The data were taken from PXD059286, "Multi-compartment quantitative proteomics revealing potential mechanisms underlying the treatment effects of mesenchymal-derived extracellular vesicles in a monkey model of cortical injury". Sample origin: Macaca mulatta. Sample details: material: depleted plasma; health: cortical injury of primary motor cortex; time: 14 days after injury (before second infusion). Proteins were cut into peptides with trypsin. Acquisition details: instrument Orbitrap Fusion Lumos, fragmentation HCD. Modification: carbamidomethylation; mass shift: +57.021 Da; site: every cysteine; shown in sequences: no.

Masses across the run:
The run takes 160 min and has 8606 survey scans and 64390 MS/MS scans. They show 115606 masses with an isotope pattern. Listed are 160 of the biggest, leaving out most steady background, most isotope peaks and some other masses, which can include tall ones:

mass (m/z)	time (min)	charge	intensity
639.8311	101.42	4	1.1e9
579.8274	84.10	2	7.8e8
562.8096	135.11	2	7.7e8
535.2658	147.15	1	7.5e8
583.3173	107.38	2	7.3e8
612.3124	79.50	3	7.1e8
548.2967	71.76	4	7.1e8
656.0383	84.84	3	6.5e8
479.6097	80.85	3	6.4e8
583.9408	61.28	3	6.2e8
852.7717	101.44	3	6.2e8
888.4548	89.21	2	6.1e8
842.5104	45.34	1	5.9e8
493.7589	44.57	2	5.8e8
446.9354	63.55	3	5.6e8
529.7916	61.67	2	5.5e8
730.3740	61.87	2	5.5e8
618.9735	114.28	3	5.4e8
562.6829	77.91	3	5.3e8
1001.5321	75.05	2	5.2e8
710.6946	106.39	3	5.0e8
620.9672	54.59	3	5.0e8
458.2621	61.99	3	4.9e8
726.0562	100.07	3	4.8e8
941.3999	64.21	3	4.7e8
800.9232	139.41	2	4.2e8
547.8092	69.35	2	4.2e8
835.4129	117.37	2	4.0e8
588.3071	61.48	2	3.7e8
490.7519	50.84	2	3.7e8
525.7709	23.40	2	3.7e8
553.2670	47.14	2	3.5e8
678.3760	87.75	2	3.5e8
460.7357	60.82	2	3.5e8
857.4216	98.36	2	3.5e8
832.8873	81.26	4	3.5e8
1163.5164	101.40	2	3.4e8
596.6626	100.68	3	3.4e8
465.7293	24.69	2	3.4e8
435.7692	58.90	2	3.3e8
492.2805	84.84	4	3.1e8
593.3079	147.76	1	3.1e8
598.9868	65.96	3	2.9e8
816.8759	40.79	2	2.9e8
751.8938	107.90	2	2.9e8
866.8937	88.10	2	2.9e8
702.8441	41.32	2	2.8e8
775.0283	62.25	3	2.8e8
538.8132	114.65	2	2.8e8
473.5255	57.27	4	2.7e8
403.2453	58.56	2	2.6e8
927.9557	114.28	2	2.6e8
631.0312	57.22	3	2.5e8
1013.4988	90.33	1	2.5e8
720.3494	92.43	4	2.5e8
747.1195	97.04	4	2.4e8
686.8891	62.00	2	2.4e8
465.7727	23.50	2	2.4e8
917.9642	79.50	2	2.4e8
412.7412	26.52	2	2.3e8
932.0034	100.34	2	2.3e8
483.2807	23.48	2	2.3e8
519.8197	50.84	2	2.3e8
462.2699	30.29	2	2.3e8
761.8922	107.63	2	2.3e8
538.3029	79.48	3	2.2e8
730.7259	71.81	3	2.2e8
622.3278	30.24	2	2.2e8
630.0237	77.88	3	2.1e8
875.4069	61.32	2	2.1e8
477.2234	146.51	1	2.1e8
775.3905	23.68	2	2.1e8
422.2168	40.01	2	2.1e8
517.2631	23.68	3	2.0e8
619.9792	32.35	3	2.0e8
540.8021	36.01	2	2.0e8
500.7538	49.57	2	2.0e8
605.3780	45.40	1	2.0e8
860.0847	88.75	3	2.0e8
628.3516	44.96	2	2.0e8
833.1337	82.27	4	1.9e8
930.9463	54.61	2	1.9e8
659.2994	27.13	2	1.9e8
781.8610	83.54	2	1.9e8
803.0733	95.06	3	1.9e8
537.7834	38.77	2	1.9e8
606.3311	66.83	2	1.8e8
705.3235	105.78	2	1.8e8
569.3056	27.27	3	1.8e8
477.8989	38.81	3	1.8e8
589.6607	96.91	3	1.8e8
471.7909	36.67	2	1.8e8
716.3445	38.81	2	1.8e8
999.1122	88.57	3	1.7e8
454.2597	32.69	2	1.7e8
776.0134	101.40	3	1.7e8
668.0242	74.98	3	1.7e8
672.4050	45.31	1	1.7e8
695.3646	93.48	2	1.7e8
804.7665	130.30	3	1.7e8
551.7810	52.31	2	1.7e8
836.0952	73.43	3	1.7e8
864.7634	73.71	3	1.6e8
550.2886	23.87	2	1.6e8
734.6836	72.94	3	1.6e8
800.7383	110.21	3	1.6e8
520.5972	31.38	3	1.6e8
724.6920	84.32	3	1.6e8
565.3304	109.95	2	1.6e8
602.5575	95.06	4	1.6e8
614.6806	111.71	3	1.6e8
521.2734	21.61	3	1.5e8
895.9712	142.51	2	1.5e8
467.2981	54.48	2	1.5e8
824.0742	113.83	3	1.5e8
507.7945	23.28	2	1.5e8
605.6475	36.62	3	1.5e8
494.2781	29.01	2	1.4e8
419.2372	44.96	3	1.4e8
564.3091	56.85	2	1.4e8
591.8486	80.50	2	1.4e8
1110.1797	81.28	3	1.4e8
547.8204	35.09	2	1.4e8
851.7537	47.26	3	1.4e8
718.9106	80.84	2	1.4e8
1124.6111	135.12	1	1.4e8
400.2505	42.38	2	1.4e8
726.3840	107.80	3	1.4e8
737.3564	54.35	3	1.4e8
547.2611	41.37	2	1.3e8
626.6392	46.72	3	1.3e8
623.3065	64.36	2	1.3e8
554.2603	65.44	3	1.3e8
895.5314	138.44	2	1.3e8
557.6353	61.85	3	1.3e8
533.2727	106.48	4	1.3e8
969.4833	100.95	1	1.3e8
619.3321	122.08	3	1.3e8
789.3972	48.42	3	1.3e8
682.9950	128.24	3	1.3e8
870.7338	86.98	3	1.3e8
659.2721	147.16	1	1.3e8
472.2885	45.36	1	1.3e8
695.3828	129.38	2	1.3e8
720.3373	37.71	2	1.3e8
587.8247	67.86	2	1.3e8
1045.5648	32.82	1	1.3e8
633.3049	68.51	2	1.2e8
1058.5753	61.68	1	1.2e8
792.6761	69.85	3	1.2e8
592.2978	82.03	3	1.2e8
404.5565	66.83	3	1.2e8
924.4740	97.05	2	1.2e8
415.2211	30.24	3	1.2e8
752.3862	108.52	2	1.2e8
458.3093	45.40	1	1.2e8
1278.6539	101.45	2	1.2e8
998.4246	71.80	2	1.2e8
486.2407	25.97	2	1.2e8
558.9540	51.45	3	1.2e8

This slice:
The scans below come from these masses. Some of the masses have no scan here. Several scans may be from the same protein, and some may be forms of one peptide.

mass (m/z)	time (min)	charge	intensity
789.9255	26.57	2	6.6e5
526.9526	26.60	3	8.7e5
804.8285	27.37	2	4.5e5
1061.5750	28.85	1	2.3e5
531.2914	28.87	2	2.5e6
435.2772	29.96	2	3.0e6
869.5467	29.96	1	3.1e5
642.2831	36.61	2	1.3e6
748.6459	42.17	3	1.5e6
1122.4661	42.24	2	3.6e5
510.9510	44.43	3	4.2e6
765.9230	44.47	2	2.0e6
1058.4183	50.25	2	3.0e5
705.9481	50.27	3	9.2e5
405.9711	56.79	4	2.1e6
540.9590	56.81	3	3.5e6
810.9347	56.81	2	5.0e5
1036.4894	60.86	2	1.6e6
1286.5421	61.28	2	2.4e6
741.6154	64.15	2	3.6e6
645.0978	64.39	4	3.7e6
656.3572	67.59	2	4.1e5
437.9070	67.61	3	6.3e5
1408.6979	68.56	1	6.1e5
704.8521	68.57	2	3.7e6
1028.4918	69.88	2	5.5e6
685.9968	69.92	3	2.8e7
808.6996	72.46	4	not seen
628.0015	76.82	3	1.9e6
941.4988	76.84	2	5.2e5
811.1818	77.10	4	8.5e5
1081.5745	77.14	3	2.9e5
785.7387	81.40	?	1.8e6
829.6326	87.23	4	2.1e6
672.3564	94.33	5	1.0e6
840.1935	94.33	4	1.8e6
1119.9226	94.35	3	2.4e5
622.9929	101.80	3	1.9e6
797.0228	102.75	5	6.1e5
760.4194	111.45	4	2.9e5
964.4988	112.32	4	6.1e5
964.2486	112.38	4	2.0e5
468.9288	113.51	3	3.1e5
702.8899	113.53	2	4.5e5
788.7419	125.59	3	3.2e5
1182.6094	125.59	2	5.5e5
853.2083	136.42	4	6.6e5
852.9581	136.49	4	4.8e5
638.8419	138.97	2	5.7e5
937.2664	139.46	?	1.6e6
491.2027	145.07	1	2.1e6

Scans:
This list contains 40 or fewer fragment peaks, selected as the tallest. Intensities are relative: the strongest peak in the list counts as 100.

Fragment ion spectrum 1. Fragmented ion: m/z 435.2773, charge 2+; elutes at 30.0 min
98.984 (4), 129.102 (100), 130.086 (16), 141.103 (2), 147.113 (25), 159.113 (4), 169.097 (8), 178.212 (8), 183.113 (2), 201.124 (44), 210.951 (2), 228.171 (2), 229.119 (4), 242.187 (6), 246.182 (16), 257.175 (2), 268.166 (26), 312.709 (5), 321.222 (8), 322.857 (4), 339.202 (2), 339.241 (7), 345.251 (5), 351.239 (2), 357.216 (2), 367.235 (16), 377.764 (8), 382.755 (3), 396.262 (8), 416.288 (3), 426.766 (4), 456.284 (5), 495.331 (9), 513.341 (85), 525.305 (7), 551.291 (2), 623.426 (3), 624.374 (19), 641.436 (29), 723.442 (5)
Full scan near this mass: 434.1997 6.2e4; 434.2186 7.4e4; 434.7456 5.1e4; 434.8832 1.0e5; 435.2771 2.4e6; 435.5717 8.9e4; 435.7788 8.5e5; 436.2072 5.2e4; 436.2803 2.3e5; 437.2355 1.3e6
Hits:
* DLKPAVVK - high, 99%
Fragment ions:
129.102: y1-18
130.086: y1-17
141.103: internal PA-28
147.113: y1
169.097: internal PA
201.124: a2
228.171: y2-18
229.119: b2
242.187: internal LK
246.182: y2
257.175: y5^2+
268.166: internal PAV
312.709: y6-17^2+
321.222: y6^2+
339.202: b3-18
339.241: internal LKP
345.251: y3
357.216: b3
367.235: internal PAVV
377.764: y7^2+
396.262: internal KPAV
416.288: y4
426.766: precursor-17^2+
513.341: y5
525.305: b5
624.374: b6
641.436: y6
723.442: b7

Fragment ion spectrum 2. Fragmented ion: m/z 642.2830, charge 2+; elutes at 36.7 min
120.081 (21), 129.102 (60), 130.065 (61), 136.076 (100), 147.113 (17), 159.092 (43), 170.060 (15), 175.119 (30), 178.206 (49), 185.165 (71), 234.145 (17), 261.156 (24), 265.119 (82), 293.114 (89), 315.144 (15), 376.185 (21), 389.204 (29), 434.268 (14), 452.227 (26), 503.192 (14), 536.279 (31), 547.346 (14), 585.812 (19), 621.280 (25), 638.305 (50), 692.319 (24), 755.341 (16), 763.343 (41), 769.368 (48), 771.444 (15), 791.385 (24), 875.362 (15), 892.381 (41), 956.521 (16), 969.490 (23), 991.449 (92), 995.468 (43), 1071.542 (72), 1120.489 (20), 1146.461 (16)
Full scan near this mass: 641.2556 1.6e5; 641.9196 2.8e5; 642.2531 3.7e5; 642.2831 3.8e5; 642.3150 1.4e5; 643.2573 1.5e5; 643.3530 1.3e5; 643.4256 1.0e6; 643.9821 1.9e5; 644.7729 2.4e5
Hits:
* YEVENCLDNK - high, 99%
Fragment ions:
129.102: y1-18
136.076: imm. Y
147.113: y1
261.156: y2
265.119: a2
293.114: b2
376.185: y3
503.192: internal VENC
763.343: y6
875.362: y7-17
892.381: y7
991.449: y8
1120.489: y9

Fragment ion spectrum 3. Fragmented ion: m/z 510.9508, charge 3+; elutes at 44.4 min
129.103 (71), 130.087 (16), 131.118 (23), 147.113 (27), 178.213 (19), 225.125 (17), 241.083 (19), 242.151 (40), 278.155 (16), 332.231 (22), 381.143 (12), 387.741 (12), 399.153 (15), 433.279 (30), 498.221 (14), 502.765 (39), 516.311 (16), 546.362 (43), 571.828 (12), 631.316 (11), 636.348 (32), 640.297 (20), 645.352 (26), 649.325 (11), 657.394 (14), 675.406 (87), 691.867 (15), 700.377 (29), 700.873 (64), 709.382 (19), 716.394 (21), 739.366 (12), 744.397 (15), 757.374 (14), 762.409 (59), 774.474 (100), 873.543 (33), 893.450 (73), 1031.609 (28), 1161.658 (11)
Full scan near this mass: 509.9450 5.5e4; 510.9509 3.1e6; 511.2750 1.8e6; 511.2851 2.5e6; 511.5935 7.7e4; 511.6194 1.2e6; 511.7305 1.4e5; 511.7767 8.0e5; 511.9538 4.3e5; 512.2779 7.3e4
Hits:
* IQEEGTVVELTGKK - high, 99%
Fragment ions:
129.103: y1-18
130.087: y1-17
147.113: y1
225.125: b2-17
242.151: b2
332.231: y3
387.741: y7^2+
433.279: y4
516.311: y10^2+
546.362: y5
571.828: y11-18^2+
636.348: y12-18^2+
640.297: b6-18
645.352: y12^2+
657.394: y6-18
675.406: y6
700.377: y13-18^2+
700.873: y13-17^2+
709.382: y13^2+
739.366: b7-18
757.374: b7
774.474: y7
873.543: y8
1031.609: y10
Probably co-isolated: KMLEEIMK, 2+, precursor 511.28. Ions: y2 278.155, b5 631.316, y5 649.325, b6 744.397, y6 762.409, y7 893.450

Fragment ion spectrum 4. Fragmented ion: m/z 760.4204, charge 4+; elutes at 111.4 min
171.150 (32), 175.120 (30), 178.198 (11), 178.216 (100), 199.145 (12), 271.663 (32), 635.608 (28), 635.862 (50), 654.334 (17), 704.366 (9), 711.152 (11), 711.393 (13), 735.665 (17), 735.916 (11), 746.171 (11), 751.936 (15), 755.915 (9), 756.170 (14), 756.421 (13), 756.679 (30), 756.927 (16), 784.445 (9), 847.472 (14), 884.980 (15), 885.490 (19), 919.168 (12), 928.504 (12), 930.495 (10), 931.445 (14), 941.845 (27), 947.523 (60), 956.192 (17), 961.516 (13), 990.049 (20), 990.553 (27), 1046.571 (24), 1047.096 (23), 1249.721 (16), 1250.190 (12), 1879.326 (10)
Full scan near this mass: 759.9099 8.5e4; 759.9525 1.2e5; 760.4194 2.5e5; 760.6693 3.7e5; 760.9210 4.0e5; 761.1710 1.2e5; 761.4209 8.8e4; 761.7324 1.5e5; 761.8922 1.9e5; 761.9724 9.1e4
Hits:
* VVSVDENFRPRNELIPLIYLENPRR - fairly high, 90%
Fragment ions:
171.150: a2
175.120: y1
199.145: b2
271.663: y4^2+
635.862: y10^2+
654.334: y5-17
755.915: precursor-18^4+
756.170: precursor-17^4+
756.421: precursor-17^4+ M+1
784.445: y6
884.980: b15^2+
885.490: y21^3+
930.495: y7-17
947.523: y7
990.049: b17^2+
990.553: b17^2+ M+1
1046.571: b18^2+

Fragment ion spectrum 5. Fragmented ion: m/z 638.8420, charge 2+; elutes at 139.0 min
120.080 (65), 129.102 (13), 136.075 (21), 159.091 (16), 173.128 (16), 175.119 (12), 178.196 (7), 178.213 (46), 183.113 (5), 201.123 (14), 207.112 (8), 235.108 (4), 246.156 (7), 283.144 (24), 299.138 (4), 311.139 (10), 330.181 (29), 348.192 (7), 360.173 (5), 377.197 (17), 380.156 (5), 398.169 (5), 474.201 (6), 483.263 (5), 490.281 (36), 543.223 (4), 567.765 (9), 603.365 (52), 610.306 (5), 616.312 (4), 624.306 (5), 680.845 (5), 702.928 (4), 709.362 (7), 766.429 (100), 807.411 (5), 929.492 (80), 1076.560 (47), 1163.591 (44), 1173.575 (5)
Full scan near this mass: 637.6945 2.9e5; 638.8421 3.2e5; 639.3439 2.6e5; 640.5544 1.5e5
Hits:
* LSFYYLIMAR - high, 99%
Fragment ions:
120.080: imm. F
136.075: imm. Y
173.128: a2
175.119: y1
183.113: b2-18
201.123: b2
207.112: internal SF-28
235.108: internal SF
246.156: y2
283.144: internal FY-28
311.139: internal FY
330.181: b3-18
348.192: b3
360.173: y3-17
377.197: y3
398.169: internal SFY
474.201: internal FYY
490.281: y4
603.365: y5
766.429: y6
929.492: y7
1076.560: y8
1163.591: y9

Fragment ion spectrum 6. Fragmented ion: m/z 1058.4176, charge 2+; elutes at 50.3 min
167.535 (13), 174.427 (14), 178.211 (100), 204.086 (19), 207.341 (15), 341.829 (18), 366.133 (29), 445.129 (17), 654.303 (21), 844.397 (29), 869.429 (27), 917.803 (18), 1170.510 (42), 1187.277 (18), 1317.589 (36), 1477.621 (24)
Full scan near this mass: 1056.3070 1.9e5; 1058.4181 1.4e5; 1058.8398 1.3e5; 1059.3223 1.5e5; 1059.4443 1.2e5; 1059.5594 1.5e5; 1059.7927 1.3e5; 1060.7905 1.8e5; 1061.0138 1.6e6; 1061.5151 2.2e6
Hits:
* YSDASDCFGEDSKAFCEK - fairly high, 90%
Fragment ions:
366.133: b3
654.303: y5
869.429: y7
1170.510: y10
1317.589: y11
1477.621: y12

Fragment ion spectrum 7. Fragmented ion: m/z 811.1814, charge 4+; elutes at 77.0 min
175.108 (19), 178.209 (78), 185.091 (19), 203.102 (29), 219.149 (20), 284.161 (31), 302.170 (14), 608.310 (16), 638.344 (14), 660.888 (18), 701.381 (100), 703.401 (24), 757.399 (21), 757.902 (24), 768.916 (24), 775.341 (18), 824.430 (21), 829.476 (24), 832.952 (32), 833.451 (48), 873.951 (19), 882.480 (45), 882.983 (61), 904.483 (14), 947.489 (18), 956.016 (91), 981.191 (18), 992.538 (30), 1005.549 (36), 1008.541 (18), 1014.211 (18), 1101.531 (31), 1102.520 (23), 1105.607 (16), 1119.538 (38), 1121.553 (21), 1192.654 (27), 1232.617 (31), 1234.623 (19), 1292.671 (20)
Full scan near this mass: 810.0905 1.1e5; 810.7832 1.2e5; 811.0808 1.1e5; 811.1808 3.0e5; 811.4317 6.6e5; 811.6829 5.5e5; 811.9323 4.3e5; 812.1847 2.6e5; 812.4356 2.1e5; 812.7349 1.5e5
Hits:
* TTVMVKNEESLVFVQTDKSIYKPEQTVK - high, 99%
Fragment ions:
175.108: a2
185.091: b2-18
203.102: b2
284.161: b3-18
302.170: b3
701.381: y6
768.916: y13^2+
824.430: y14-17^2+
829.476: y7
832.952: y14^2+
833.451: y14^2+ M+1
882.480: y15^2+
882.983: y15^2+ M+1
956.016: y16^2+
992.538: y8
1005.549: y17^2+
1101.531: b10-18
1119.538: b10
1192.654: y10
1232.617: b11

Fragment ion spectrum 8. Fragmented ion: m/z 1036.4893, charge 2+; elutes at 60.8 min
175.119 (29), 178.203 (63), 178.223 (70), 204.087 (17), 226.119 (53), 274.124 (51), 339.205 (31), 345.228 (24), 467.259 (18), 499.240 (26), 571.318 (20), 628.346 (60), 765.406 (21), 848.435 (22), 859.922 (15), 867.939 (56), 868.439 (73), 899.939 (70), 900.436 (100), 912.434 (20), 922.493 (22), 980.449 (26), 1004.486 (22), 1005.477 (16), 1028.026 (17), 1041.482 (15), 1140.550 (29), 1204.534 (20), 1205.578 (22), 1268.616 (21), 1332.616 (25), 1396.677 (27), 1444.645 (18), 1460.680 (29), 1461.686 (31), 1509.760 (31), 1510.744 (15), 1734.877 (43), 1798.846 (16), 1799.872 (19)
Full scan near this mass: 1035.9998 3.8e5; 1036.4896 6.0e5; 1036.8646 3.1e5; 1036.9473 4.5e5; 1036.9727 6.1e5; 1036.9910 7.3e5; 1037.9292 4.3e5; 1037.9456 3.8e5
Hits:
* ICPQLQQYEM[Oxidation]HGPEGLR - high, 99%
Fragment ions:
175.119: y1
274.124: b2
339.205: internal PQL
345.228: y3
499.240: b4
571.318: y5
628.346: y6
765.406: y7
867.939: y15-64^2+
868.439: b7
899.939: y15^2+
900.436: y15^2+ M+1
912.434: y8
1041.482: y9
1140.550: y10-64
1204.534: y10
1268.616: y11-64
1332.616: y11
1396.677: y12-64
1444.645: b11
1460.680: y12
1461.686: y12 M+1
1509.760: y13-64
1734.877: y15-64
1798.846: y15

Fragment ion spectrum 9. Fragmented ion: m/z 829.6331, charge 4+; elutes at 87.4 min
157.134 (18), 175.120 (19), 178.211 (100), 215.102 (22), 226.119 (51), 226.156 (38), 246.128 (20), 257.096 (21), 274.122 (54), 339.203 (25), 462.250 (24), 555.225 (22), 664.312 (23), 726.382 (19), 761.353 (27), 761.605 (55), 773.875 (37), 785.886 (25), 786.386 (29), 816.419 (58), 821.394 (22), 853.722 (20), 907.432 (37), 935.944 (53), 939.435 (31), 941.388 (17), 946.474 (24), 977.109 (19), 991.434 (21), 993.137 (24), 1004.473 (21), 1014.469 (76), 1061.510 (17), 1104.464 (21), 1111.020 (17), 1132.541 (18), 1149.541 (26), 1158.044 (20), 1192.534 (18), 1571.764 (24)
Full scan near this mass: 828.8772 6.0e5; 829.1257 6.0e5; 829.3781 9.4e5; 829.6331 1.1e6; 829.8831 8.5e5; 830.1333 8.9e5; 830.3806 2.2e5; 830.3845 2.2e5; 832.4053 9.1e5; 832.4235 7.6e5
Hits:
* ICPQLQQYEM[Oxidation]HGPEGLRVGYYDSDVMGR at M+1 - fairly high, 85%
* ICP[Oxidation]QLQQYEMHGPEGLRVGYYDSDVMGR at M+1 - very low, 5%
Fragment ions, taking the likeliest candidate:
175.120: y1
246.128: a2
274.122: b2
339.203: internal PQL
462.250: y4
664.312: y6
907.432: y16^2+
935.944: y17^2+
939.435: y24^3+
1004.473: y18^2+
1014.469: y26^3+

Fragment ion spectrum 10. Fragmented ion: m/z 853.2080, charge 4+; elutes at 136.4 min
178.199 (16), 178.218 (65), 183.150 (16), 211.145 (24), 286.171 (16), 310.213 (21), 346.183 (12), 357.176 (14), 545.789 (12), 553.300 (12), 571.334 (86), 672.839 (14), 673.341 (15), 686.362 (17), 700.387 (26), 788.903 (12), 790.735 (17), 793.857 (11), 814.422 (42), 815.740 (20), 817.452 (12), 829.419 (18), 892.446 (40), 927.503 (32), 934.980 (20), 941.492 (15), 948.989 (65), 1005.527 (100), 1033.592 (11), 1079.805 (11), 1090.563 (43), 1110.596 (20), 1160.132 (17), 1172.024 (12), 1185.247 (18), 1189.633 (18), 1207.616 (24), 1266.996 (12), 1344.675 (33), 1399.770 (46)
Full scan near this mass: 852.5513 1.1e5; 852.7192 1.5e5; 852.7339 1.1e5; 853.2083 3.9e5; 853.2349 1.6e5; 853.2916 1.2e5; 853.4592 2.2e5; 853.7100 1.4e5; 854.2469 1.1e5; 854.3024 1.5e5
Hits:
* FRVVSLDENFHPVNELIPLVYIQDPKGNR at M+1 - fairly high, 90%
Fragment ions:
183.150: internal IP-28
211.145: internal IP
286.171: y5^2+
310.213: internal PLV
346.183: y3
357.176: internal NEL
545.789: y9^2+
553.300: internal PVNEL
571.334: y5
672.839: b11^2+
673.341: b11^2+ M+1
686.362: y6
700.387: y12^2+
814.422: y7
817.452: b7
892.446: b15^2+
927.503: y8
948.989: b16^2+
1005.527: b17^2+
1090.563: y9
1110.596: b19^2+
1160.132: b20^2+
1189.633: y10
1207.616: b10
1344.675: b11
1399.770: y12

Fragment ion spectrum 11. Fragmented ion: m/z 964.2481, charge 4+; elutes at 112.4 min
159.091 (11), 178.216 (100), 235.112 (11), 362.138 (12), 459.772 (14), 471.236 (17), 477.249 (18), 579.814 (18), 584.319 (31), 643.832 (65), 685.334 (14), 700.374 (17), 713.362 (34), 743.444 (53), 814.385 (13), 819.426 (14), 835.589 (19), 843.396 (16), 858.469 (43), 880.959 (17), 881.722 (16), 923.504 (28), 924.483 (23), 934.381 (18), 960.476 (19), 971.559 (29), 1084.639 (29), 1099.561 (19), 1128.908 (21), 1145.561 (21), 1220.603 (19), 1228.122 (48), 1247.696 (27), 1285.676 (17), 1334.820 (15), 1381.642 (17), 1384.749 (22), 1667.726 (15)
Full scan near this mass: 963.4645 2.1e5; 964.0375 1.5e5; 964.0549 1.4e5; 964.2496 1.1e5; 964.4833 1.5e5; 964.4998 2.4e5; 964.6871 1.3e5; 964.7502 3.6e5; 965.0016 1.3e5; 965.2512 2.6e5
Hits:
* SFVHLEPLPHELPCGQTQTVQAHYILN[Deamidated]GGALQGLK - fairly high, 90%
Fragment ions:
235.112: b2
471.236: b4
477.249: internal HLEP
584.319: b5
643.832: b11^2+
700.374: b12^2+
713.362: b6
743.444: y8
858.469: y9
880.959: y32^4+
923.504: b8
971.559: y10
1084.639: y11
1228.122: y23^2+
1247.696: y12
1384.749: y13

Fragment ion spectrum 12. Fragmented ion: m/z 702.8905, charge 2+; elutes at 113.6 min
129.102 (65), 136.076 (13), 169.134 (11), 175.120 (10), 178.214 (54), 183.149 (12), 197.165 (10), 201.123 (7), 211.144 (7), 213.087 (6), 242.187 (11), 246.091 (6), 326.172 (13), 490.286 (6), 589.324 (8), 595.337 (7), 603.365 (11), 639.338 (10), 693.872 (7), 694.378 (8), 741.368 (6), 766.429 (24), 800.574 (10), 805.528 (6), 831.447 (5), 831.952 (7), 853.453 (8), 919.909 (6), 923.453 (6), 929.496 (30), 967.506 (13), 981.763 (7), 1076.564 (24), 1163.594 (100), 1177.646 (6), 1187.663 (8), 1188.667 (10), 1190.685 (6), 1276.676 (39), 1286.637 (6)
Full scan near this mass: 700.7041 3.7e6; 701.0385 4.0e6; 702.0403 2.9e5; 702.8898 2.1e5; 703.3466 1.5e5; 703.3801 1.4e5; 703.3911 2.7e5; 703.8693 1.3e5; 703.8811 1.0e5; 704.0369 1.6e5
Compared with scan 5, this peptide measures about 128.10 Da heavier. Shared peaks include scan 5's y1, y4, y5, y6, y7, y8 and y9.
Hits:
* KLSFYYLIMAR - high, 99%
Fragment ions:
136.076: imm. Y
175.120: y1
201.123: internal LS
242.187: b2
490.286: y4
603.365: y5
694.378: precursor-17^2+
766.429: y6
929.496: y7
1076.564: y8
1163.594: y9
1276.676: y10

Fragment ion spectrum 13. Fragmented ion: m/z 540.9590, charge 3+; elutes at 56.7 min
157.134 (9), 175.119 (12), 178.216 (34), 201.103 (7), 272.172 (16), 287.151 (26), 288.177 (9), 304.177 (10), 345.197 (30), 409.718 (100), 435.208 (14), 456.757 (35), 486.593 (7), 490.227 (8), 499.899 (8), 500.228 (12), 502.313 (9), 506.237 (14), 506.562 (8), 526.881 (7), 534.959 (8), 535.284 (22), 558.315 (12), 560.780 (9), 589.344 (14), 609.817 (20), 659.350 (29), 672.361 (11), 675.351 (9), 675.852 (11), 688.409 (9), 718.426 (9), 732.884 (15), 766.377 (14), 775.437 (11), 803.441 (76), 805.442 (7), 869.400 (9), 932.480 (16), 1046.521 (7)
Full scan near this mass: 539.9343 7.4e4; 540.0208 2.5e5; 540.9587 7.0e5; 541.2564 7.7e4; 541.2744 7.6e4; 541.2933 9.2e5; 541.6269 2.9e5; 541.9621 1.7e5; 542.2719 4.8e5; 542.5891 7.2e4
Hits:
* FRVVSVDENFRPR - high, 99%
Fragment ions:
175.119: y1
272.172: y2
287.151: b2-17
288.177: y4^2+
304.177: b2
345.197: y5^2+
409.718: y6^2+
502.313: b4
534.959: precursor-18^3+
535.284: precursor-17^3+
558.315: y4-17
589.344: b5
609.817: y10^2+
659.350: y11^2+
672.361: y5-17
675.351: b11^2+
675.852: b11^2+ M+1
688.409: b6
803.441: b7
932.480: b8
1046.521: b9

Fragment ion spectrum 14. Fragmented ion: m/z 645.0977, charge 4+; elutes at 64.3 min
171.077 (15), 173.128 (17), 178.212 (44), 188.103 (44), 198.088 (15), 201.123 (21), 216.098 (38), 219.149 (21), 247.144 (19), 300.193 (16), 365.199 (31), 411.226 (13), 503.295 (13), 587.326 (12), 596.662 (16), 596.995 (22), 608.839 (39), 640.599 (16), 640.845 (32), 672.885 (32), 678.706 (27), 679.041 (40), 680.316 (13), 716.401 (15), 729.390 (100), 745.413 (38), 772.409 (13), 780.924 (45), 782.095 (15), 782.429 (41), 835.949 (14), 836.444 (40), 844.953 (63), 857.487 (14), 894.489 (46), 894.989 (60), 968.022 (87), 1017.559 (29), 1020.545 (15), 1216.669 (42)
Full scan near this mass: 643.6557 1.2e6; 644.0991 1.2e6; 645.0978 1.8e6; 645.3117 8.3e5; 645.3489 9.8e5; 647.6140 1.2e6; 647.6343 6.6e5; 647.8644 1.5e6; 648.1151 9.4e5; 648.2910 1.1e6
Hits:
* NTQSLVFVQTDKPVYKPEQTVR - high, 99%
Fragment ions:
173.128: internal SL-28
188.103: a2
198.088: b2-18
201.123: internal SL
216.098: b2
219.149: internal VF-28
247.144: internal VF
300.193: internal SLV
365.199: y6^2+
503.295: y4
596.662: y15^3+
596.995: y15^3+ M+1
608.839: y10^2+
640.599: precursor-18^4+
640.845: precursor-17^4+
672.885: y11^2+
678.706: y17^3+
679.041: y17^3+ M+1
716.401: y18^3+
729.390: y6
745.413: y19^3+
780.924: y13^2+
835.949: y14-18^2+
836.444: y14-17^2+
844.953: y14^2+
857.487: y7
894.489: y15^2+
894.989: y15^2+ M+1
968.022: y16^2+
1017.559: y17^2+
1020.545: y8
1216.669: y10

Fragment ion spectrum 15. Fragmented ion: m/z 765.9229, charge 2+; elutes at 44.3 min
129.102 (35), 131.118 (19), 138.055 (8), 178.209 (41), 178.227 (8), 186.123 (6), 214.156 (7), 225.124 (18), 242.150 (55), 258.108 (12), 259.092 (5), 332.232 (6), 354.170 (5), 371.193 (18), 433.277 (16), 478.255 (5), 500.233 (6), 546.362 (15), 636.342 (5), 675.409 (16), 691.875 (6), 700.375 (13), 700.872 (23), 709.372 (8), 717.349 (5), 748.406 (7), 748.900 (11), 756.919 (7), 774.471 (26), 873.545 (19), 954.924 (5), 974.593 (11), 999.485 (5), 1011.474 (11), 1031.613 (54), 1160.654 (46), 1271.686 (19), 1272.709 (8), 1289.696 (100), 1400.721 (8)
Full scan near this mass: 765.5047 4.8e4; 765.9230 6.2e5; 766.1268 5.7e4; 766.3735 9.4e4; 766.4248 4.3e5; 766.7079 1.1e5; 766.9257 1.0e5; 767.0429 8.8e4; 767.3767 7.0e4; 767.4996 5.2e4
Same neutral mass as scan 3, at another charge and at about the same time. Recurring here: scan 3's y3, y4, y5, y6, y7, y8, y10 and y13^2+.
Hits:
* IQEEGTVVELTGKK - high, 99%
Fragment ions:
129.102: y1-18
186.123: internal GK
214.156: a2
225.124: b2-17
242.150: b2
258.108: internal QE
259.092: internal EE
332.232: y3
354.170: b3-17
371.193: b3
433.277: y4
500.233: b4
546.362: y5
636.342: y12-18^2+
675.409: y6
700.375: y13-18^2+
700.872: y13-17^2+
709.372: y13^2+
756.919: precursor-18^2+
774.471: y7
873.545: y8
974.593: y9
1031.613: y10
1160.654: y11
1271.686: y12-18
1289.696: y12
1400.721: y13-17

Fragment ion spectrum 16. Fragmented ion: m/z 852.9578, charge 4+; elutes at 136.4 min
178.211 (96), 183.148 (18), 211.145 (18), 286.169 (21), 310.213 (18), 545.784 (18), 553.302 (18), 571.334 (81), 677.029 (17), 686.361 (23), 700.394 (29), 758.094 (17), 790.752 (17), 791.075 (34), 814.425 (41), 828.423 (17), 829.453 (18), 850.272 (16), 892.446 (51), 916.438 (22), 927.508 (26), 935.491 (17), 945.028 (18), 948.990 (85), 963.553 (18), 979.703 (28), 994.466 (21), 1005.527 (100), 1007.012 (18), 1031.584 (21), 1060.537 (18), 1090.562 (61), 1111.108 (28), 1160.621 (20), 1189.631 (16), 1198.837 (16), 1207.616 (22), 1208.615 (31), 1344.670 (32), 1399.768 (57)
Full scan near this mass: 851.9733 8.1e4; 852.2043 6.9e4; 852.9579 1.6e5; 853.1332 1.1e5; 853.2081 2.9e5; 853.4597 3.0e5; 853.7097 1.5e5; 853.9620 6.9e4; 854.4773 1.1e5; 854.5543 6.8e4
Hits:
* FRVVSLDENFHPVNELIPLVYIQDPKGNR - fairly high, 90%
Fragment ions:
183.148: internal IP-28
211.145: internal IP
286.169: y5^2+
310.213: internal PLV
545.784: y9^2+
553.302: internal PVNEL
571.334: y5
686.361: y6
700.394: y12^2+
814.425: y7
892.446: b15^2+
927.508: y8
948.990: b16^2+
1005.527: b17^2+
1060.537: b9
1090.562: y9
1189.631: y10
1207.616: b10
1208.615: b10 M+1
1344.670: b11
1399.768: y12

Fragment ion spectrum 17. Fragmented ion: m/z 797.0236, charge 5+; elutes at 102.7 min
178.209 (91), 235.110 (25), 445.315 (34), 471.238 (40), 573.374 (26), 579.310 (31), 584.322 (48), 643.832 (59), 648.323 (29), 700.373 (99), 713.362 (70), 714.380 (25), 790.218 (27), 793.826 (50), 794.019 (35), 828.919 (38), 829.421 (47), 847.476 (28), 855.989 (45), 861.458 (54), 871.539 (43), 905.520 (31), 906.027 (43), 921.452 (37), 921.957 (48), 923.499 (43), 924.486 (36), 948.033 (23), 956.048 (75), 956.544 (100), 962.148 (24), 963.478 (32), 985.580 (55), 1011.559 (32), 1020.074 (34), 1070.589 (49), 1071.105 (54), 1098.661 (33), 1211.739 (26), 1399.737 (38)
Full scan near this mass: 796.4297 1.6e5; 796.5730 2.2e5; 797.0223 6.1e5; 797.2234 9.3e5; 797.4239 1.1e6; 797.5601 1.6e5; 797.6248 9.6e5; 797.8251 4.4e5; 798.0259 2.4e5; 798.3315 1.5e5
Relative to scan 11, this peptide measures about 127.12 Da heavier. The peaks in common include that scan's b2, b4, b5, b6, b8, b11^2+ and b12^2+. Moved by the same mass: scan 11's y9 to 985.580 (y10 here), y10 to 1098.661 (y11 here), y11 to 1211.739 (y12 here).
Hits:
* SFVHLEPLPHELPCGQTQTVQAHYILNGGALQGLKK - high, 99%
Fragment ions:
235.110: b2
445.315: y4
471.238: b4
573.374: y5
579.310: b10^2+
584.322: b5
643.832: b11^2+
648.323: b17^3+
700.373: b12^2+
713.362: b6
828.919: b14^2+
829.421: b14^2+ M+1
847.476: y16-17^2+
855.989: y16^2+
861.458: y24^3+
871.539: y9
905.520: y17^2+
906.027: y17^2+ M+1
921.452: b16^2+
921.957: b16^2+ M+1
923.499: b8
956.048: y18^2+
956.544: y18^2+ M+1
963.478: b17-17^2+
985.580: y10
1011.559: y19-17^2+
1020.074: y19^2+
1070.589: y20^2+
1098.661: y11
1211.739: y12
1399.737: b12

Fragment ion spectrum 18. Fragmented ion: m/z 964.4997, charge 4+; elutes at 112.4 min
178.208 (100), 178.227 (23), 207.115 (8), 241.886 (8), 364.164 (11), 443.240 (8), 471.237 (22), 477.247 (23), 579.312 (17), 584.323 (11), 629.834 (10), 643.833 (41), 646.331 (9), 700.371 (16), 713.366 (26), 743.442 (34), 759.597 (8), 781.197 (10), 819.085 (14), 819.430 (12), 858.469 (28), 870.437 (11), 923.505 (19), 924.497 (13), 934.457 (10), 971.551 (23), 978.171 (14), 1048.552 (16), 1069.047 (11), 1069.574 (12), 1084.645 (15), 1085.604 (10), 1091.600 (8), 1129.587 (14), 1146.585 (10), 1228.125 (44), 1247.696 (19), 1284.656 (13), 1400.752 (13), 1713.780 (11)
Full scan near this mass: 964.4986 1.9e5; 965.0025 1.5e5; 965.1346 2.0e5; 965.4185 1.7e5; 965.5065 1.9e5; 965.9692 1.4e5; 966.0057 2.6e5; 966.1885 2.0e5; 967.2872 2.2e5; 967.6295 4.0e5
Hits:
* SFVHLEPLPHELPCGQTQTVQAHYILN[Deamidated]GGALQGLK at M+1 - fairly high, 90%
Fragment ions:
207.115: a2
364.164: internal PHE
443.240: a4
471.237: b4
477.247: internal HLEP
579.312: b10^2+
584.323: b5
643.833: b11^2+
700.371: b12^2+
713.366: b6
743.442: y8
819.085: y23^3+
858.469: y9
923.505: b8
971.551: y10
1084.645: y11
1228.125: y23^2+
1247.696: y12
1284.656: y24^2+

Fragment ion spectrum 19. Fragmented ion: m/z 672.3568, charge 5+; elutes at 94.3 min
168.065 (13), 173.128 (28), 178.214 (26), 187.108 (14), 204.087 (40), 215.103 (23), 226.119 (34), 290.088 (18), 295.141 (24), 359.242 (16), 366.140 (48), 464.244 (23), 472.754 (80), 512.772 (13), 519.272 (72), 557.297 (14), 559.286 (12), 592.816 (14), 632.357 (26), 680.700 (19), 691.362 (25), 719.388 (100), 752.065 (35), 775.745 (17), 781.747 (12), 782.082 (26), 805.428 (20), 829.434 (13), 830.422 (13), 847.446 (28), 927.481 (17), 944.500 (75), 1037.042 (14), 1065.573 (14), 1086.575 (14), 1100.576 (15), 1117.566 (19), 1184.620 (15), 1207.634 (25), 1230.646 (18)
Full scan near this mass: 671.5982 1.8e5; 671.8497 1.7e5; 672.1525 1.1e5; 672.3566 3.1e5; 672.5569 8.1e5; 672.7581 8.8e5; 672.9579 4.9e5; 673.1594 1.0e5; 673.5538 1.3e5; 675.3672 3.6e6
Hits:
* VDLSFRPSQSLPASHAHLQVTAAPQSLCALR - fairly high, 90%
Fragment ions:
187.108: a2
215.103: b2
226.119: internal PQ
359.242: y3
464.244: y8-17^2+
472.754: y8^2+
519.272: y4
559.286: b10^2+
632.357: y5
691.362: b19^3+
719.388: y6
781.747: b22^3+
782.082: b22^3+ M+1
805.428: b23^3+
829.434: y7-18
830.422: y7-17
847.446: y7
927.481: y8-17
944.500: y8
1086.575: y10
1117.566: b10
1207.634: b23^2+
1230.646: b11

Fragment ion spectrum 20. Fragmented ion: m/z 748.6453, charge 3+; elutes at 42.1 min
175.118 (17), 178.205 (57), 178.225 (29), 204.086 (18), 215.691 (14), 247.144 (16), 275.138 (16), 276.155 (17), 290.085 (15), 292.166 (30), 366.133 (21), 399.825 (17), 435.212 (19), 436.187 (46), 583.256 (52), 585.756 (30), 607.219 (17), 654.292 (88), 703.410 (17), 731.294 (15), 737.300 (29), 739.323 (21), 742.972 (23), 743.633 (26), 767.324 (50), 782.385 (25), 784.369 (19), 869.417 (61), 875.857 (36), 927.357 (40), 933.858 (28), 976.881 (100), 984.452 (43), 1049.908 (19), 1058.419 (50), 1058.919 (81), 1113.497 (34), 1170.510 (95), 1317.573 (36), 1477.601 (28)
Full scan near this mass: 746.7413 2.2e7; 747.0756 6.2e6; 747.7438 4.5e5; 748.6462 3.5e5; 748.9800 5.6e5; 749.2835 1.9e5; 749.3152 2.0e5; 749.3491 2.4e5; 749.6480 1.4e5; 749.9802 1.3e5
Relative to scan 6, the neutral mass is about 128.09 Da heavier. Recurring here: that scan's y5, y7, y10, y11 and y12.
Hits:
* KYSDASDCFGEDSKAFCEK - high, 99%
Fragment ions:
275.138: b2-17
276.155: y2
292.166: b2
435.212: y7^2+
436.187: y3
583.256: y4
585.756: y10^2+
654.292: y5
739.323: a7
742.972: precursor-17^3+
767.324: b7
782.385: y6
869.417: y7
875.857: y15^2+
927.357: b8
976.881: y17^2+
984.452: y8
1049.908: y18-17^2+
1058.419: y18^2+
1058.919: y18^2+ M+1
1113.497: y9
1170.510: y10
1317.573: y11
1477.601: y12

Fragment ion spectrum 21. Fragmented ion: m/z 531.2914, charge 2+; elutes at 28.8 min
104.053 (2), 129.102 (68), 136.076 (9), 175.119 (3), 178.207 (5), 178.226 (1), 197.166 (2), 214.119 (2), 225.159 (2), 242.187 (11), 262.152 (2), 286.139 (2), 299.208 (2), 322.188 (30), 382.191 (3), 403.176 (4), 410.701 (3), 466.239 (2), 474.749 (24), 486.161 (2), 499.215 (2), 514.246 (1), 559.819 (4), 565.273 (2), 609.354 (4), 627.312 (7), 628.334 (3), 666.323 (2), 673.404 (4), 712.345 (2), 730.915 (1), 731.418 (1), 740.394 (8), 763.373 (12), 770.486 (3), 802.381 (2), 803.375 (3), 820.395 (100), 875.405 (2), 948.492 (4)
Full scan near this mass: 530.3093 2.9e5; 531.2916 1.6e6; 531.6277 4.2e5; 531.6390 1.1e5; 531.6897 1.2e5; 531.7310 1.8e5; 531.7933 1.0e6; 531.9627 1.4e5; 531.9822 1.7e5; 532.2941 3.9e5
Hits:
* IKGPTQDFR - high, 99%
Fragment ions:
175.119: y1
225.159: b2-17
242.187: b2
299.208: b3
322.188: y2
382.191: y6^2+
410.701: y7^2+
466.239: y8-17^2+
474.749: y8^2+
565.273: y4
666.323: y5
740.394: b7
763.373: y6
802.381: y7-18
803.375: y7-17
820.395: y7
948.492: y8

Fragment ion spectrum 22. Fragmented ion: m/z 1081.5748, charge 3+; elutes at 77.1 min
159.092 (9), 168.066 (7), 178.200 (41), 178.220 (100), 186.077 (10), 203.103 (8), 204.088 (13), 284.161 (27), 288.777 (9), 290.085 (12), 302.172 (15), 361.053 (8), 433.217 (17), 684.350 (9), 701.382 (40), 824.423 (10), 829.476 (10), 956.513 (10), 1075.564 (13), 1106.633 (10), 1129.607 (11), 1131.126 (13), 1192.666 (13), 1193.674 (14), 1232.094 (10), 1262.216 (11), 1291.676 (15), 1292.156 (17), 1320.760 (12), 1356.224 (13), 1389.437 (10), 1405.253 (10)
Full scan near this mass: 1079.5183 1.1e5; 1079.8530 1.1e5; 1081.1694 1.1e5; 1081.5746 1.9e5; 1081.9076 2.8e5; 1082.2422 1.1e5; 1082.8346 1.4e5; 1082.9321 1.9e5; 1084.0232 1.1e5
Hits:
* TTVMVKNEESLVFVQTDKSIYKPEQTVK at M+1 - fairly high, 90%
Fragment ions:
203.103: b2
284.161: b3-18
302.172: b3
433.217: b4
684.350: y6-17
701.382: y6
824.423: y14-17^2+
829.476: y7
1075.564: precursor-17^3+
1192.666: y10
1193.674: y10 M+1
1291.676: y22^2+
1320.760: y11
1405.253: y24^2+

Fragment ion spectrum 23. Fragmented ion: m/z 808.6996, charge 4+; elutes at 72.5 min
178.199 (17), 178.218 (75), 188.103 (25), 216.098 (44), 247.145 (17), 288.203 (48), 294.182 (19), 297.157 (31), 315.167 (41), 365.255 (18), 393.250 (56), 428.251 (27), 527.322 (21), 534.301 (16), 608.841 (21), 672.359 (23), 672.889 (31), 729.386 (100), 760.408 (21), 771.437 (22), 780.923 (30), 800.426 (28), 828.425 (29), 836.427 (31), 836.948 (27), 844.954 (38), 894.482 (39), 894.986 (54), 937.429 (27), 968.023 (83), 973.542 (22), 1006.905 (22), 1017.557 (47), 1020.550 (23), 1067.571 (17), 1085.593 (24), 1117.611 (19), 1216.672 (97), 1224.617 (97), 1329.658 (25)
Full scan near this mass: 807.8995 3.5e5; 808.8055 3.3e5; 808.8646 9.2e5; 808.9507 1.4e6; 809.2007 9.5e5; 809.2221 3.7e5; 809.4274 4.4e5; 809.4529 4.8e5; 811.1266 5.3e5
Compared with scan 14, the neutral mass is about 654.41 Da heavier. Recurring here: that scan's y10, y10^2+, y11^2+, y13^2+, y14^2+, y15^2+, y16^2+ and y17^2+.
Hits:
* NTVLVKNTQSLVFVQTDKPVYKPEQTVR - high, 99%
Fragment ions:
188.103: a2
216.098: b2
247.145: internal VF
297.157: b3-18
315.167: b3
428.251: b4
527.322: b5
534.301: b10-18^2+
608.841: y10^2+
672.889: y11^2+
729.386: y6
780.923: y13^2+
844.954: y14^2+
894.482: y15^2+
894.986: y15^2+ M+1
968.023: y16^2+
1017.557: y17^2+
1020.550: y8
1085.593: b10
1117.611: y19^2+
1216.672: y10

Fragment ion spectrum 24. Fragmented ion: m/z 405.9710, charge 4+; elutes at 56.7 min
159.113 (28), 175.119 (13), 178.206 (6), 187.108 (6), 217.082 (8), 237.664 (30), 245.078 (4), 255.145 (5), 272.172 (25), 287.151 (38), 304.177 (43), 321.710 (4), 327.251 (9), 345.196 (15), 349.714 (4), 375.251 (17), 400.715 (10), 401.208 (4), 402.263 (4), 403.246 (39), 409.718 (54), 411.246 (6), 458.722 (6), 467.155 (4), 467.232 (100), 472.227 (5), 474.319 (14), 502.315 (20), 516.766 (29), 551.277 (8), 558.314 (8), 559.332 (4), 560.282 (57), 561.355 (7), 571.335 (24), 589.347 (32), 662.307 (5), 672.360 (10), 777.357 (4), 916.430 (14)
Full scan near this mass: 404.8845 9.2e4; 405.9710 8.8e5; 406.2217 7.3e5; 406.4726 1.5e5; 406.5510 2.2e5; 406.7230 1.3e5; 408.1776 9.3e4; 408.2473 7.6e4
The same neutral mass as scan 13, at another charge and at about the same time. Shared peaks include scan 13's b2, b4, b5, y1, y2, y5^2+ and y6^2+.
Hits:
* FRVVSVDENFRPR - high, 99%
Fragment ions:
159.113: internal VS-28
175.119: y1
187.108: internal VS
217.082: internal DE-28
245.078: internal DE
255.145: y2-17
272.172: y2
287.151: b2-17
304.177: b2
345.196: y5^2+
375.251: a3
400.715: y6-18^2+
401.208: y6-17^2+
403.246: b3
409.718: y6^2+
411.246: y3-17
458.722: y7-17^2+
467.232: y7^2+
474.319: a4
502.315: b4
516.766: y8^2+
551.277: y9-18^2+
558.314: y4-17
560.282: y9^2+
561.355: a5
571.335: b5-18
589.347: b5
672.360: y5-17
916.430: y7-17

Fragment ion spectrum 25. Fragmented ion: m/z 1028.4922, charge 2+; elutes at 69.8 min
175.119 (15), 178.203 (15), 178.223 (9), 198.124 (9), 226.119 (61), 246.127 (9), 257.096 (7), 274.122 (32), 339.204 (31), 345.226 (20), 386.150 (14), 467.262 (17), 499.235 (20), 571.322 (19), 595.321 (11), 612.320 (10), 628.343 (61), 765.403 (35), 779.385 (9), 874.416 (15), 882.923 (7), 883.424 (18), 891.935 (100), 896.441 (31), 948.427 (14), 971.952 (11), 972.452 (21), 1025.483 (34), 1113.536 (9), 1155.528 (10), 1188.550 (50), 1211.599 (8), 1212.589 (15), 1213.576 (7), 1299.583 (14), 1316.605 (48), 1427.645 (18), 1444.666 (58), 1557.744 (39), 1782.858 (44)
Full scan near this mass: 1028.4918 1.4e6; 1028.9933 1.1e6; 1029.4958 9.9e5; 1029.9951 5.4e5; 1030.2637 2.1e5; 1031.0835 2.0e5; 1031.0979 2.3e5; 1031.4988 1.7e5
Relative to scan 8, this peptide measures about 15.99 Da lighter. Shared peaks include that scan's b2, b4, y1, y3, y5, y6 and y7. Moved by the same mass: that scan's y8 to 896.441, y9 to 1025.483, y10 to 1188.550, y11 to 1316.605, y12 to 1444.666.
Hits:
* ICPQLQQYEMHGPEGLR - high, 99%
Fragment ions:
175.119: y1
198.124: internal PQ-28
226.119: internal PQ
246.127: a2
274.122: b2
339.204: internal PQL
345.226: y3
386.150: internal CPQ
467.262: internal PQLQ
499.235: b4
571.322: y5
595.321: internal PQLQQ
612.320: b5
628.343: y6
765.403: y7
779.385: y13^2+
882.923: y15-18^2+
883.424: y15-17^2+
891.935: y15^2+
896.441: y8
971.952: y16^2+
972.452: y16^2+ M+1
1025.483: y9
1188.550: y10
1299.583: y11-17
1316.605: y11
1427.645: y12-17
1444.666: y12
1557.744: y13
1782.858: y15

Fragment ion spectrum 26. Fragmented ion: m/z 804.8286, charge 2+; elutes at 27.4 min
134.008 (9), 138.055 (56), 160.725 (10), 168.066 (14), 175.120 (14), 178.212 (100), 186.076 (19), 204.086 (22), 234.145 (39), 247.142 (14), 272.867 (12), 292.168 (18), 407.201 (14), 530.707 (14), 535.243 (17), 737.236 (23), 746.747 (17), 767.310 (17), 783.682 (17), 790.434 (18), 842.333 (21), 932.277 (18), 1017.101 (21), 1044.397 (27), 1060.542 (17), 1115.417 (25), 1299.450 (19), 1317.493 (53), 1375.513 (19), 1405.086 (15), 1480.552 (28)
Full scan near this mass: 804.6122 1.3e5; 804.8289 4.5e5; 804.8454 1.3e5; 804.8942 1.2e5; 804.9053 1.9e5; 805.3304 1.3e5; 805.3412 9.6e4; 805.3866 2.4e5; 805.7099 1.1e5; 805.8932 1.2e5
Compared with scan 20, this peptide measures about 635.27 Da lighter. The peaks in common include scan 20's b2 and b7. Shifted by that mass: scan 20's y7 to 234.145 (y2 here), y10 to 535.243 (y5 here), y12 to 842.333 (y7 here).
Hits:
* KYSDASDCFGEDSK - high, 99%
Fragment ions:
234.145: y2
292.168: b2
535.243: y5
767.310: b7
842.333: y7
1044.397: y9
1115.417: y10
1317.493: y12
1375.513: b12
1480.552: y13

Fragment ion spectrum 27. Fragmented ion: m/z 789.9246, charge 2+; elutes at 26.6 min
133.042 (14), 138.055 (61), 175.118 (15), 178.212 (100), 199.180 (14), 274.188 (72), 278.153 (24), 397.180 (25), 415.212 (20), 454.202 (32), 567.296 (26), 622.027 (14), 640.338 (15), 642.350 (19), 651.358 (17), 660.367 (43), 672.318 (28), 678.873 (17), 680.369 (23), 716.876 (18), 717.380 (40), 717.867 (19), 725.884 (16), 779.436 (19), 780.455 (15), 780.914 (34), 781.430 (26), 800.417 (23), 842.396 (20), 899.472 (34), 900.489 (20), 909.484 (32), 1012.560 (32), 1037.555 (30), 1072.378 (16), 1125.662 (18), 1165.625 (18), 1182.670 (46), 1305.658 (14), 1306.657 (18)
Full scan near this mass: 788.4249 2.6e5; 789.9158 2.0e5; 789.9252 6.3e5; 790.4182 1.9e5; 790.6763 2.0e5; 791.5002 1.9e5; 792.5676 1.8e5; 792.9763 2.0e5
Hits:
* TGTHGLLVKQEHMK - high, 99%
Fragment ions:
278.153: y2
397.180: b4
415.212: y3
454.202: b5
567.296: b6
642.350: b12-18^2+
651.358: b12^2+
660.367: y11^2+
672.318: y5
680.369: b7
716.876: b13^2+
779.436: b8
780.914: precursor-18^2+
800.417: y6
899.472: y7
1012.560: y8
1125.662: y9
1165.625: y10-17
1182.670: y10

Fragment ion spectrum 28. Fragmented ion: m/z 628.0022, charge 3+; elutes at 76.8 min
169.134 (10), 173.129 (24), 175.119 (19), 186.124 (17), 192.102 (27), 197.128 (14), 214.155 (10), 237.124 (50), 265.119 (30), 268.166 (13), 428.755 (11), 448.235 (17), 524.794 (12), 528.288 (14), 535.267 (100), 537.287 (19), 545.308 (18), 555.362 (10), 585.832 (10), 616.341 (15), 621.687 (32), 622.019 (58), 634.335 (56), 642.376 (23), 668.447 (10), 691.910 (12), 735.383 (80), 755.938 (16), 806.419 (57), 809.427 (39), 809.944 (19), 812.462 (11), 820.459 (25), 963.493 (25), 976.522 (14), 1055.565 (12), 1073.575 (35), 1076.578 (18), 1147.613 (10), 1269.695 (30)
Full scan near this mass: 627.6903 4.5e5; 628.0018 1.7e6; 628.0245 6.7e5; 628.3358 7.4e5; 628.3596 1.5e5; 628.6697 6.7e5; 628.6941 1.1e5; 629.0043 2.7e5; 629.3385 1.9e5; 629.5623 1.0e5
Hits:
* YTYGKPVPGLATVSLCR - high, 99%
Fragment ions:
169.134: internal PV-28
175.119: y1
186.124: internal GK
197.128: internal PV
237.124: a2
265.119: b2
268.166: internal PGL
448.235: y3
528.288: y10-18^2+
535.267: y4
537.287: y10^2+
634.335: y5
735.383: y6
806.419: y7
809.427: b7
963.493: b9
976.522: y9
1055.565: y10-18
1073.575: y10
1076.578: b10
1147.613: b11
1269.695: y12

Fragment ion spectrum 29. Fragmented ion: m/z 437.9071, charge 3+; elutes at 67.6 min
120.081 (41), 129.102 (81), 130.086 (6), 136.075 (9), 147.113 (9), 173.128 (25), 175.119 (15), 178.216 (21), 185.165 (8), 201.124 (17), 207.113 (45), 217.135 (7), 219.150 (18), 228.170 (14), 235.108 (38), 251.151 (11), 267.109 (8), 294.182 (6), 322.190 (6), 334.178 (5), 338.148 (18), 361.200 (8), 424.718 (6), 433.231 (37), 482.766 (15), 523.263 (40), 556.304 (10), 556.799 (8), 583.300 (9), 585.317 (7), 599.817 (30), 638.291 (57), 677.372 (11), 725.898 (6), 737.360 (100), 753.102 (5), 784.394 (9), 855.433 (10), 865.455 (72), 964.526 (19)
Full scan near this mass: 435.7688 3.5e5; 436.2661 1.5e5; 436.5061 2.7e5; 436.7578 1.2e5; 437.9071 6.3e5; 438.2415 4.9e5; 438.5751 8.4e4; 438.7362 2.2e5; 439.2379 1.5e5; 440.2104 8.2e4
Hits:
* LSFVKVDSNFR - high, 99%
Fragment ions:
120.081: imm. F
173.128: a2
175.119: y1
201.124: b2
207.113: internal SF-28
228.170: internal VK
235.108: internal SF
322.190: y2
334.178: internal SFV
424.718: y7-17^2+
433.231: y7^2+
482.766: y8^2+
523.263: y4
556.304: y9^2+
599.817: y10^2+
638.291: y5
737.360: y6
865.455: y7
964.526: y8

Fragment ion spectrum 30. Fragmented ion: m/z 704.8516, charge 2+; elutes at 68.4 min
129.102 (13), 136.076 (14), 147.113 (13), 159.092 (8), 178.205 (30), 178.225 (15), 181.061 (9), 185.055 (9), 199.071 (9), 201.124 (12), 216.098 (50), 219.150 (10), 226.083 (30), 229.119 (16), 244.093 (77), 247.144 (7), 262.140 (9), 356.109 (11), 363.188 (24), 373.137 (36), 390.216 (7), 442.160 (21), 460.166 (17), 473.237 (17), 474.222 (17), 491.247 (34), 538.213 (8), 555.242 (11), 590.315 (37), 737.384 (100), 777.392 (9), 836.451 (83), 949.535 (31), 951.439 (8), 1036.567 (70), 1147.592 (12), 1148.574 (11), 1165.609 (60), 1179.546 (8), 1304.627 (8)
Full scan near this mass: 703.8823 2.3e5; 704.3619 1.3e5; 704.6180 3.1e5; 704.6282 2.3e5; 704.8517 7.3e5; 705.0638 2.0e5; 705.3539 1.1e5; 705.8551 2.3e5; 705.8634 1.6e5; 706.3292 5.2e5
Hits:
* NEESLVFVQTDK - high, 99%
Fragment ions:
129.102: y1-18
147.113: y1
201.124: internal SL
216.098: a2
219.150: internal VF-28
226.083: b2-18
244.093: b2
247.144: internal VF
262.140: y2
356.109: b3-17
363.188: y3
373.137: b3
442.160: b4-18
460.166: b4
473.237: y4-18
474.222: y4-17
491.247: y4
555.242: b5-18
590.315: y5
737.384: y6
836.451: y7
949.535: y8
1036.567: y9
1147.592: y10-18
1148.574: y10-17
1165.609: y10

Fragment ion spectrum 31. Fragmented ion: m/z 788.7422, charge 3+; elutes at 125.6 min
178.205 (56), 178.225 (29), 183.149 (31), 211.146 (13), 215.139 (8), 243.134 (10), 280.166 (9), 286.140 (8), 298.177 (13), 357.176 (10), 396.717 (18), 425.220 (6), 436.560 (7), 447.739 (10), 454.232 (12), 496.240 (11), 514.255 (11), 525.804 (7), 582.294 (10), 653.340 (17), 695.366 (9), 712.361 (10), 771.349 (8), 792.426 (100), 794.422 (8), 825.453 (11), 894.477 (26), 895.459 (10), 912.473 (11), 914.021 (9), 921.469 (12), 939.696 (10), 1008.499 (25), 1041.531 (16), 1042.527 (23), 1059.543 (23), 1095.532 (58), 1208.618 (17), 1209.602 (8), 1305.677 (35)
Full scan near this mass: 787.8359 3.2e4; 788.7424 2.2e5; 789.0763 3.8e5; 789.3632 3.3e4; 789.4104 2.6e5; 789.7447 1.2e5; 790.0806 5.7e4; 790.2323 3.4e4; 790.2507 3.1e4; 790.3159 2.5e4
Hits:
* LEGGLNQLSFPLSSEPIQGSYK - high, 99%
Fragment ions:
183.149: internal PL-28
211.146: internal PL
215.139: a2
243.134: b2
280.166: internal PLS-18
298.177: internal PLS
357.176: b4
396.717: y7^2+
454.232: y4
496.240: y9-17^2+
514.255: internal PLSSE
582.294: y5
653.340: y12^2+
695.366: y6
712.361: b7
792.426: y7
825.453: b8
894.477: b9-18
895.459: b9-17
912.473: b9
921.469: y8
1008.499: y9
1041.531: b10-18
1042.527: b10-17
1059.543: b10
1095.532: y10
1208.618: y11
1305.677: y12

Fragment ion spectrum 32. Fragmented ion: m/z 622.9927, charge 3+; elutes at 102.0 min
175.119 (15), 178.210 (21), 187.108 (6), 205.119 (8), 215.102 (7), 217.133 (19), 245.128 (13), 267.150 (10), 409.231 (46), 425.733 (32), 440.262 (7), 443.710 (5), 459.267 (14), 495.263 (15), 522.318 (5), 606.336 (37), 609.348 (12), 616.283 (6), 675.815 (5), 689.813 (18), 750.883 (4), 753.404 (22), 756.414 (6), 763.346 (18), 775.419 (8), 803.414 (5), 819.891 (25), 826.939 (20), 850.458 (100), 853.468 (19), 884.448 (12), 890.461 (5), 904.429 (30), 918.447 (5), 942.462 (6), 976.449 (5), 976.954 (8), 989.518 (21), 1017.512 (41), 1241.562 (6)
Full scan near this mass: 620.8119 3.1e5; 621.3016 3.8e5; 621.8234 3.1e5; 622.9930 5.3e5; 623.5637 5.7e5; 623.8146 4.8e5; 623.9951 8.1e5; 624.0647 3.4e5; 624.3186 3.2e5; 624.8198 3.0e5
Hits:
* VDSNFRQGIPFFGQVR - high, 99%
Fragment ions:
175.119: y1
187.108: a2
215.102: b2
217.133: internal PF-28
245.128: internal PF
425.733: y7^2+
443.710: b8-18^2+
459.267: y4
606.336: y5
753.404: y6
826.939: y14^2+
850.458: y7
884.448: y15^2+
904.429: b8
989.518: a9
1017.512: b9
Probably co-isolated: FFAREPQDSYHFLPFSLPHR, 4+, precursor 623.56. Ions: y3 409.231, y4 522.318, y5 609.348, y6 756.414, y7 853.468, b10 1241.562

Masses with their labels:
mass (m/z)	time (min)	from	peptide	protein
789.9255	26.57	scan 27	TGTHGLLVKQEHMK	A2M
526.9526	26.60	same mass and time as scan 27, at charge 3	TGTHGLLVKQEHMK	A2M
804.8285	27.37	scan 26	KYSDASDCFGEDSK	A2M
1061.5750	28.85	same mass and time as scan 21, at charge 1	IKGPTQDFR	a variant or close relative of A2M
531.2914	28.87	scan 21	IKGPTQDFR	a variant or close relative of A2M
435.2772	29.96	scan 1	DLKPAVVK	a variant or close relative of A2M
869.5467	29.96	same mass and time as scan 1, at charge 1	DLKPAVVK	a variant or close relative of A2M
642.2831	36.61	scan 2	YEVENCLDNK	A2M
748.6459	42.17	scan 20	KYSDASDCFGEDSKAFCEK	A2M
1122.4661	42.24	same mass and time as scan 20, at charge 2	KYSDASDCFGEDSKAFCEK	A2M
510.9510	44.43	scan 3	IQEEGTVVELTGKK	A2M
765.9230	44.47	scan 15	IQEEGTVVELTGKK	A2M
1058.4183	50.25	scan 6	YSDASDCFGEDSKAFCEK	A2M
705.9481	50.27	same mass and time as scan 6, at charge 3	YSDASDCFGEDSKAFCEK	A2M
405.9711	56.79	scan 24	FRVVSVDENFRPR	a variant or close relative of A2M
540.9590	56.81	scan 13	FRVVSVDENFRPR	a variant or close relative of A2M
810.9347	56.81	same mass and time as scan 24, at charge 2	FRVVSVDENFRPR	a variant or close relative of A2M
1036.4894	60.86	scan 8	ICPQLQQYEM[Oxidation]HGPEGLR	A2M
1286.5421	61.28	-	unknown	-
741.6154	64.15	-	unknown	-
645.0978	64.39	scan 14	NTQSLVFVQTDKPVYKPEQTVR	a variant or close relative of A2M
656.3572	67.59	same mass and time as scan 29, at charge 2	LSFVKVDSNFR	A2M
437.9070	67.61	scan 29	LSFVKVDSNFR	A2M
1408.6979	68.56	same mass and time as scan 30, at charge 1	NEESLVFVQTDK	A2M
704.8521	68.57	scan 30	NEESLVFVQTDK	A2M
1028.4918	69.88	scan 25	ICPQLQQYEMHGPEGLR	A2M
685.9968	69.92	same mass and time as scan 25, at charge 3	ICPQLQQYEMHGPEGLR	A2M
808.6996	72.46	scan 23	NTVLVKNTQSLVFVQTDKPVYKPEQTVR	a variant or close relative of A2M
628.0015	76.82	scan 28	YTYGKPVPGLATVSLCR	a variant or close relative of A2M
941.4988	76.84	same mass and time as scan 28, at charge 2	YTYGKPVPGLATVSLCR	a variant or close relative of A2M
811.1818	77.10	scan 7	TTVMVKNEESLVFVQTDKSIYKPEQTVK	A2M
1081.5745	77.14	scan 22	TTVMVKNEESLVFVQTDKSIYKPEQTVK at M+1	A2M
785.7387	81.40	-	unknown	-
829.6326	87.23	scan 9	ICPQLQQYEM[Oxidation]HGPEGLRVGYYDSDVMGR at M+1 (site uncertain)	A2M
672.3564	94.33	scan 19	VDLSFRPSQSLPASHAHLQVTAAPQSLCALR	A2M
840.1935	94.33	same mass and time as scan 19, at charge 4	VDLSFRPSQSLPASHAHLQVTAAPQSLCALR	A2M
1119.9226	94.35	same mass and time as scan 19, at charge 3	VDLSFRPSQSLPASHAHLQVTAAPQSLCALR	A2M
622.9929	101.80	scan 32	VDSNFRQGIPFFGQVR	A2M
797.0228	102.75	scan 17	SFVHLEPLPHELPCGQTQTVQAHYILNGGALQGLKK	A2M
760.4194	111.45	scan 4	VVSVDENFRPRNELIPLIYLENPRR	a variant or close relative of A2M
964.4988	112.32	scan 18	SFVHLEPLPHELPCGQTQTVQAHYILN[Deamidated]GGALQGLK at M+1	A2M
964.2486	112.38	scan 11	SFVHLEPLPHELPCGQTQTVQAHYILN[Deamidated]GGALQGLK	A2M
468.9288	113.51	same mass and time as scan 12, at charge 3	KLSFYYLIMAR	A2M
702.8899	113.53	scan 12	KLSFYYLIMAR	A2M
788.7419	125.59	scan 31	LEGGLNQLSFPLSSEPIQGSYK	a variant or close relative of A2M
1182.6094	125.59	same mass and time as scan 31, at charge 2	LEGGLNQLSFPLSSEPIQGSYK	a variant or close relative of A2M
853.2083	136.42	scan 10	FRVVSLDENFHPVNELIPLVYIQDPKGNR at M+1	A2M
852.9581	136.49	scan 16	FRVVSLDENFHPVNELIPLVYIQDPKGNR	A2M
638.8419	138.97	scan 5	LSFYYLIMAR	A2M
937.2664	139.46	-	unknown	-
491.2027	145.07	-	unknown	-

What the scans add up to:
- Scans 1, 2, 3, 4, 5, 6, 7, 8, 9, 10, 11, 12, 13, 14, 15, 16, 17, 18, 19, 20, 21, 22, 23, 24, 25, 26, 27, 28, 29, 30, 31 and 32: 26 peptides of Alpha-2-macroglobulin (A2M, I0FKF5) or of its close relatives.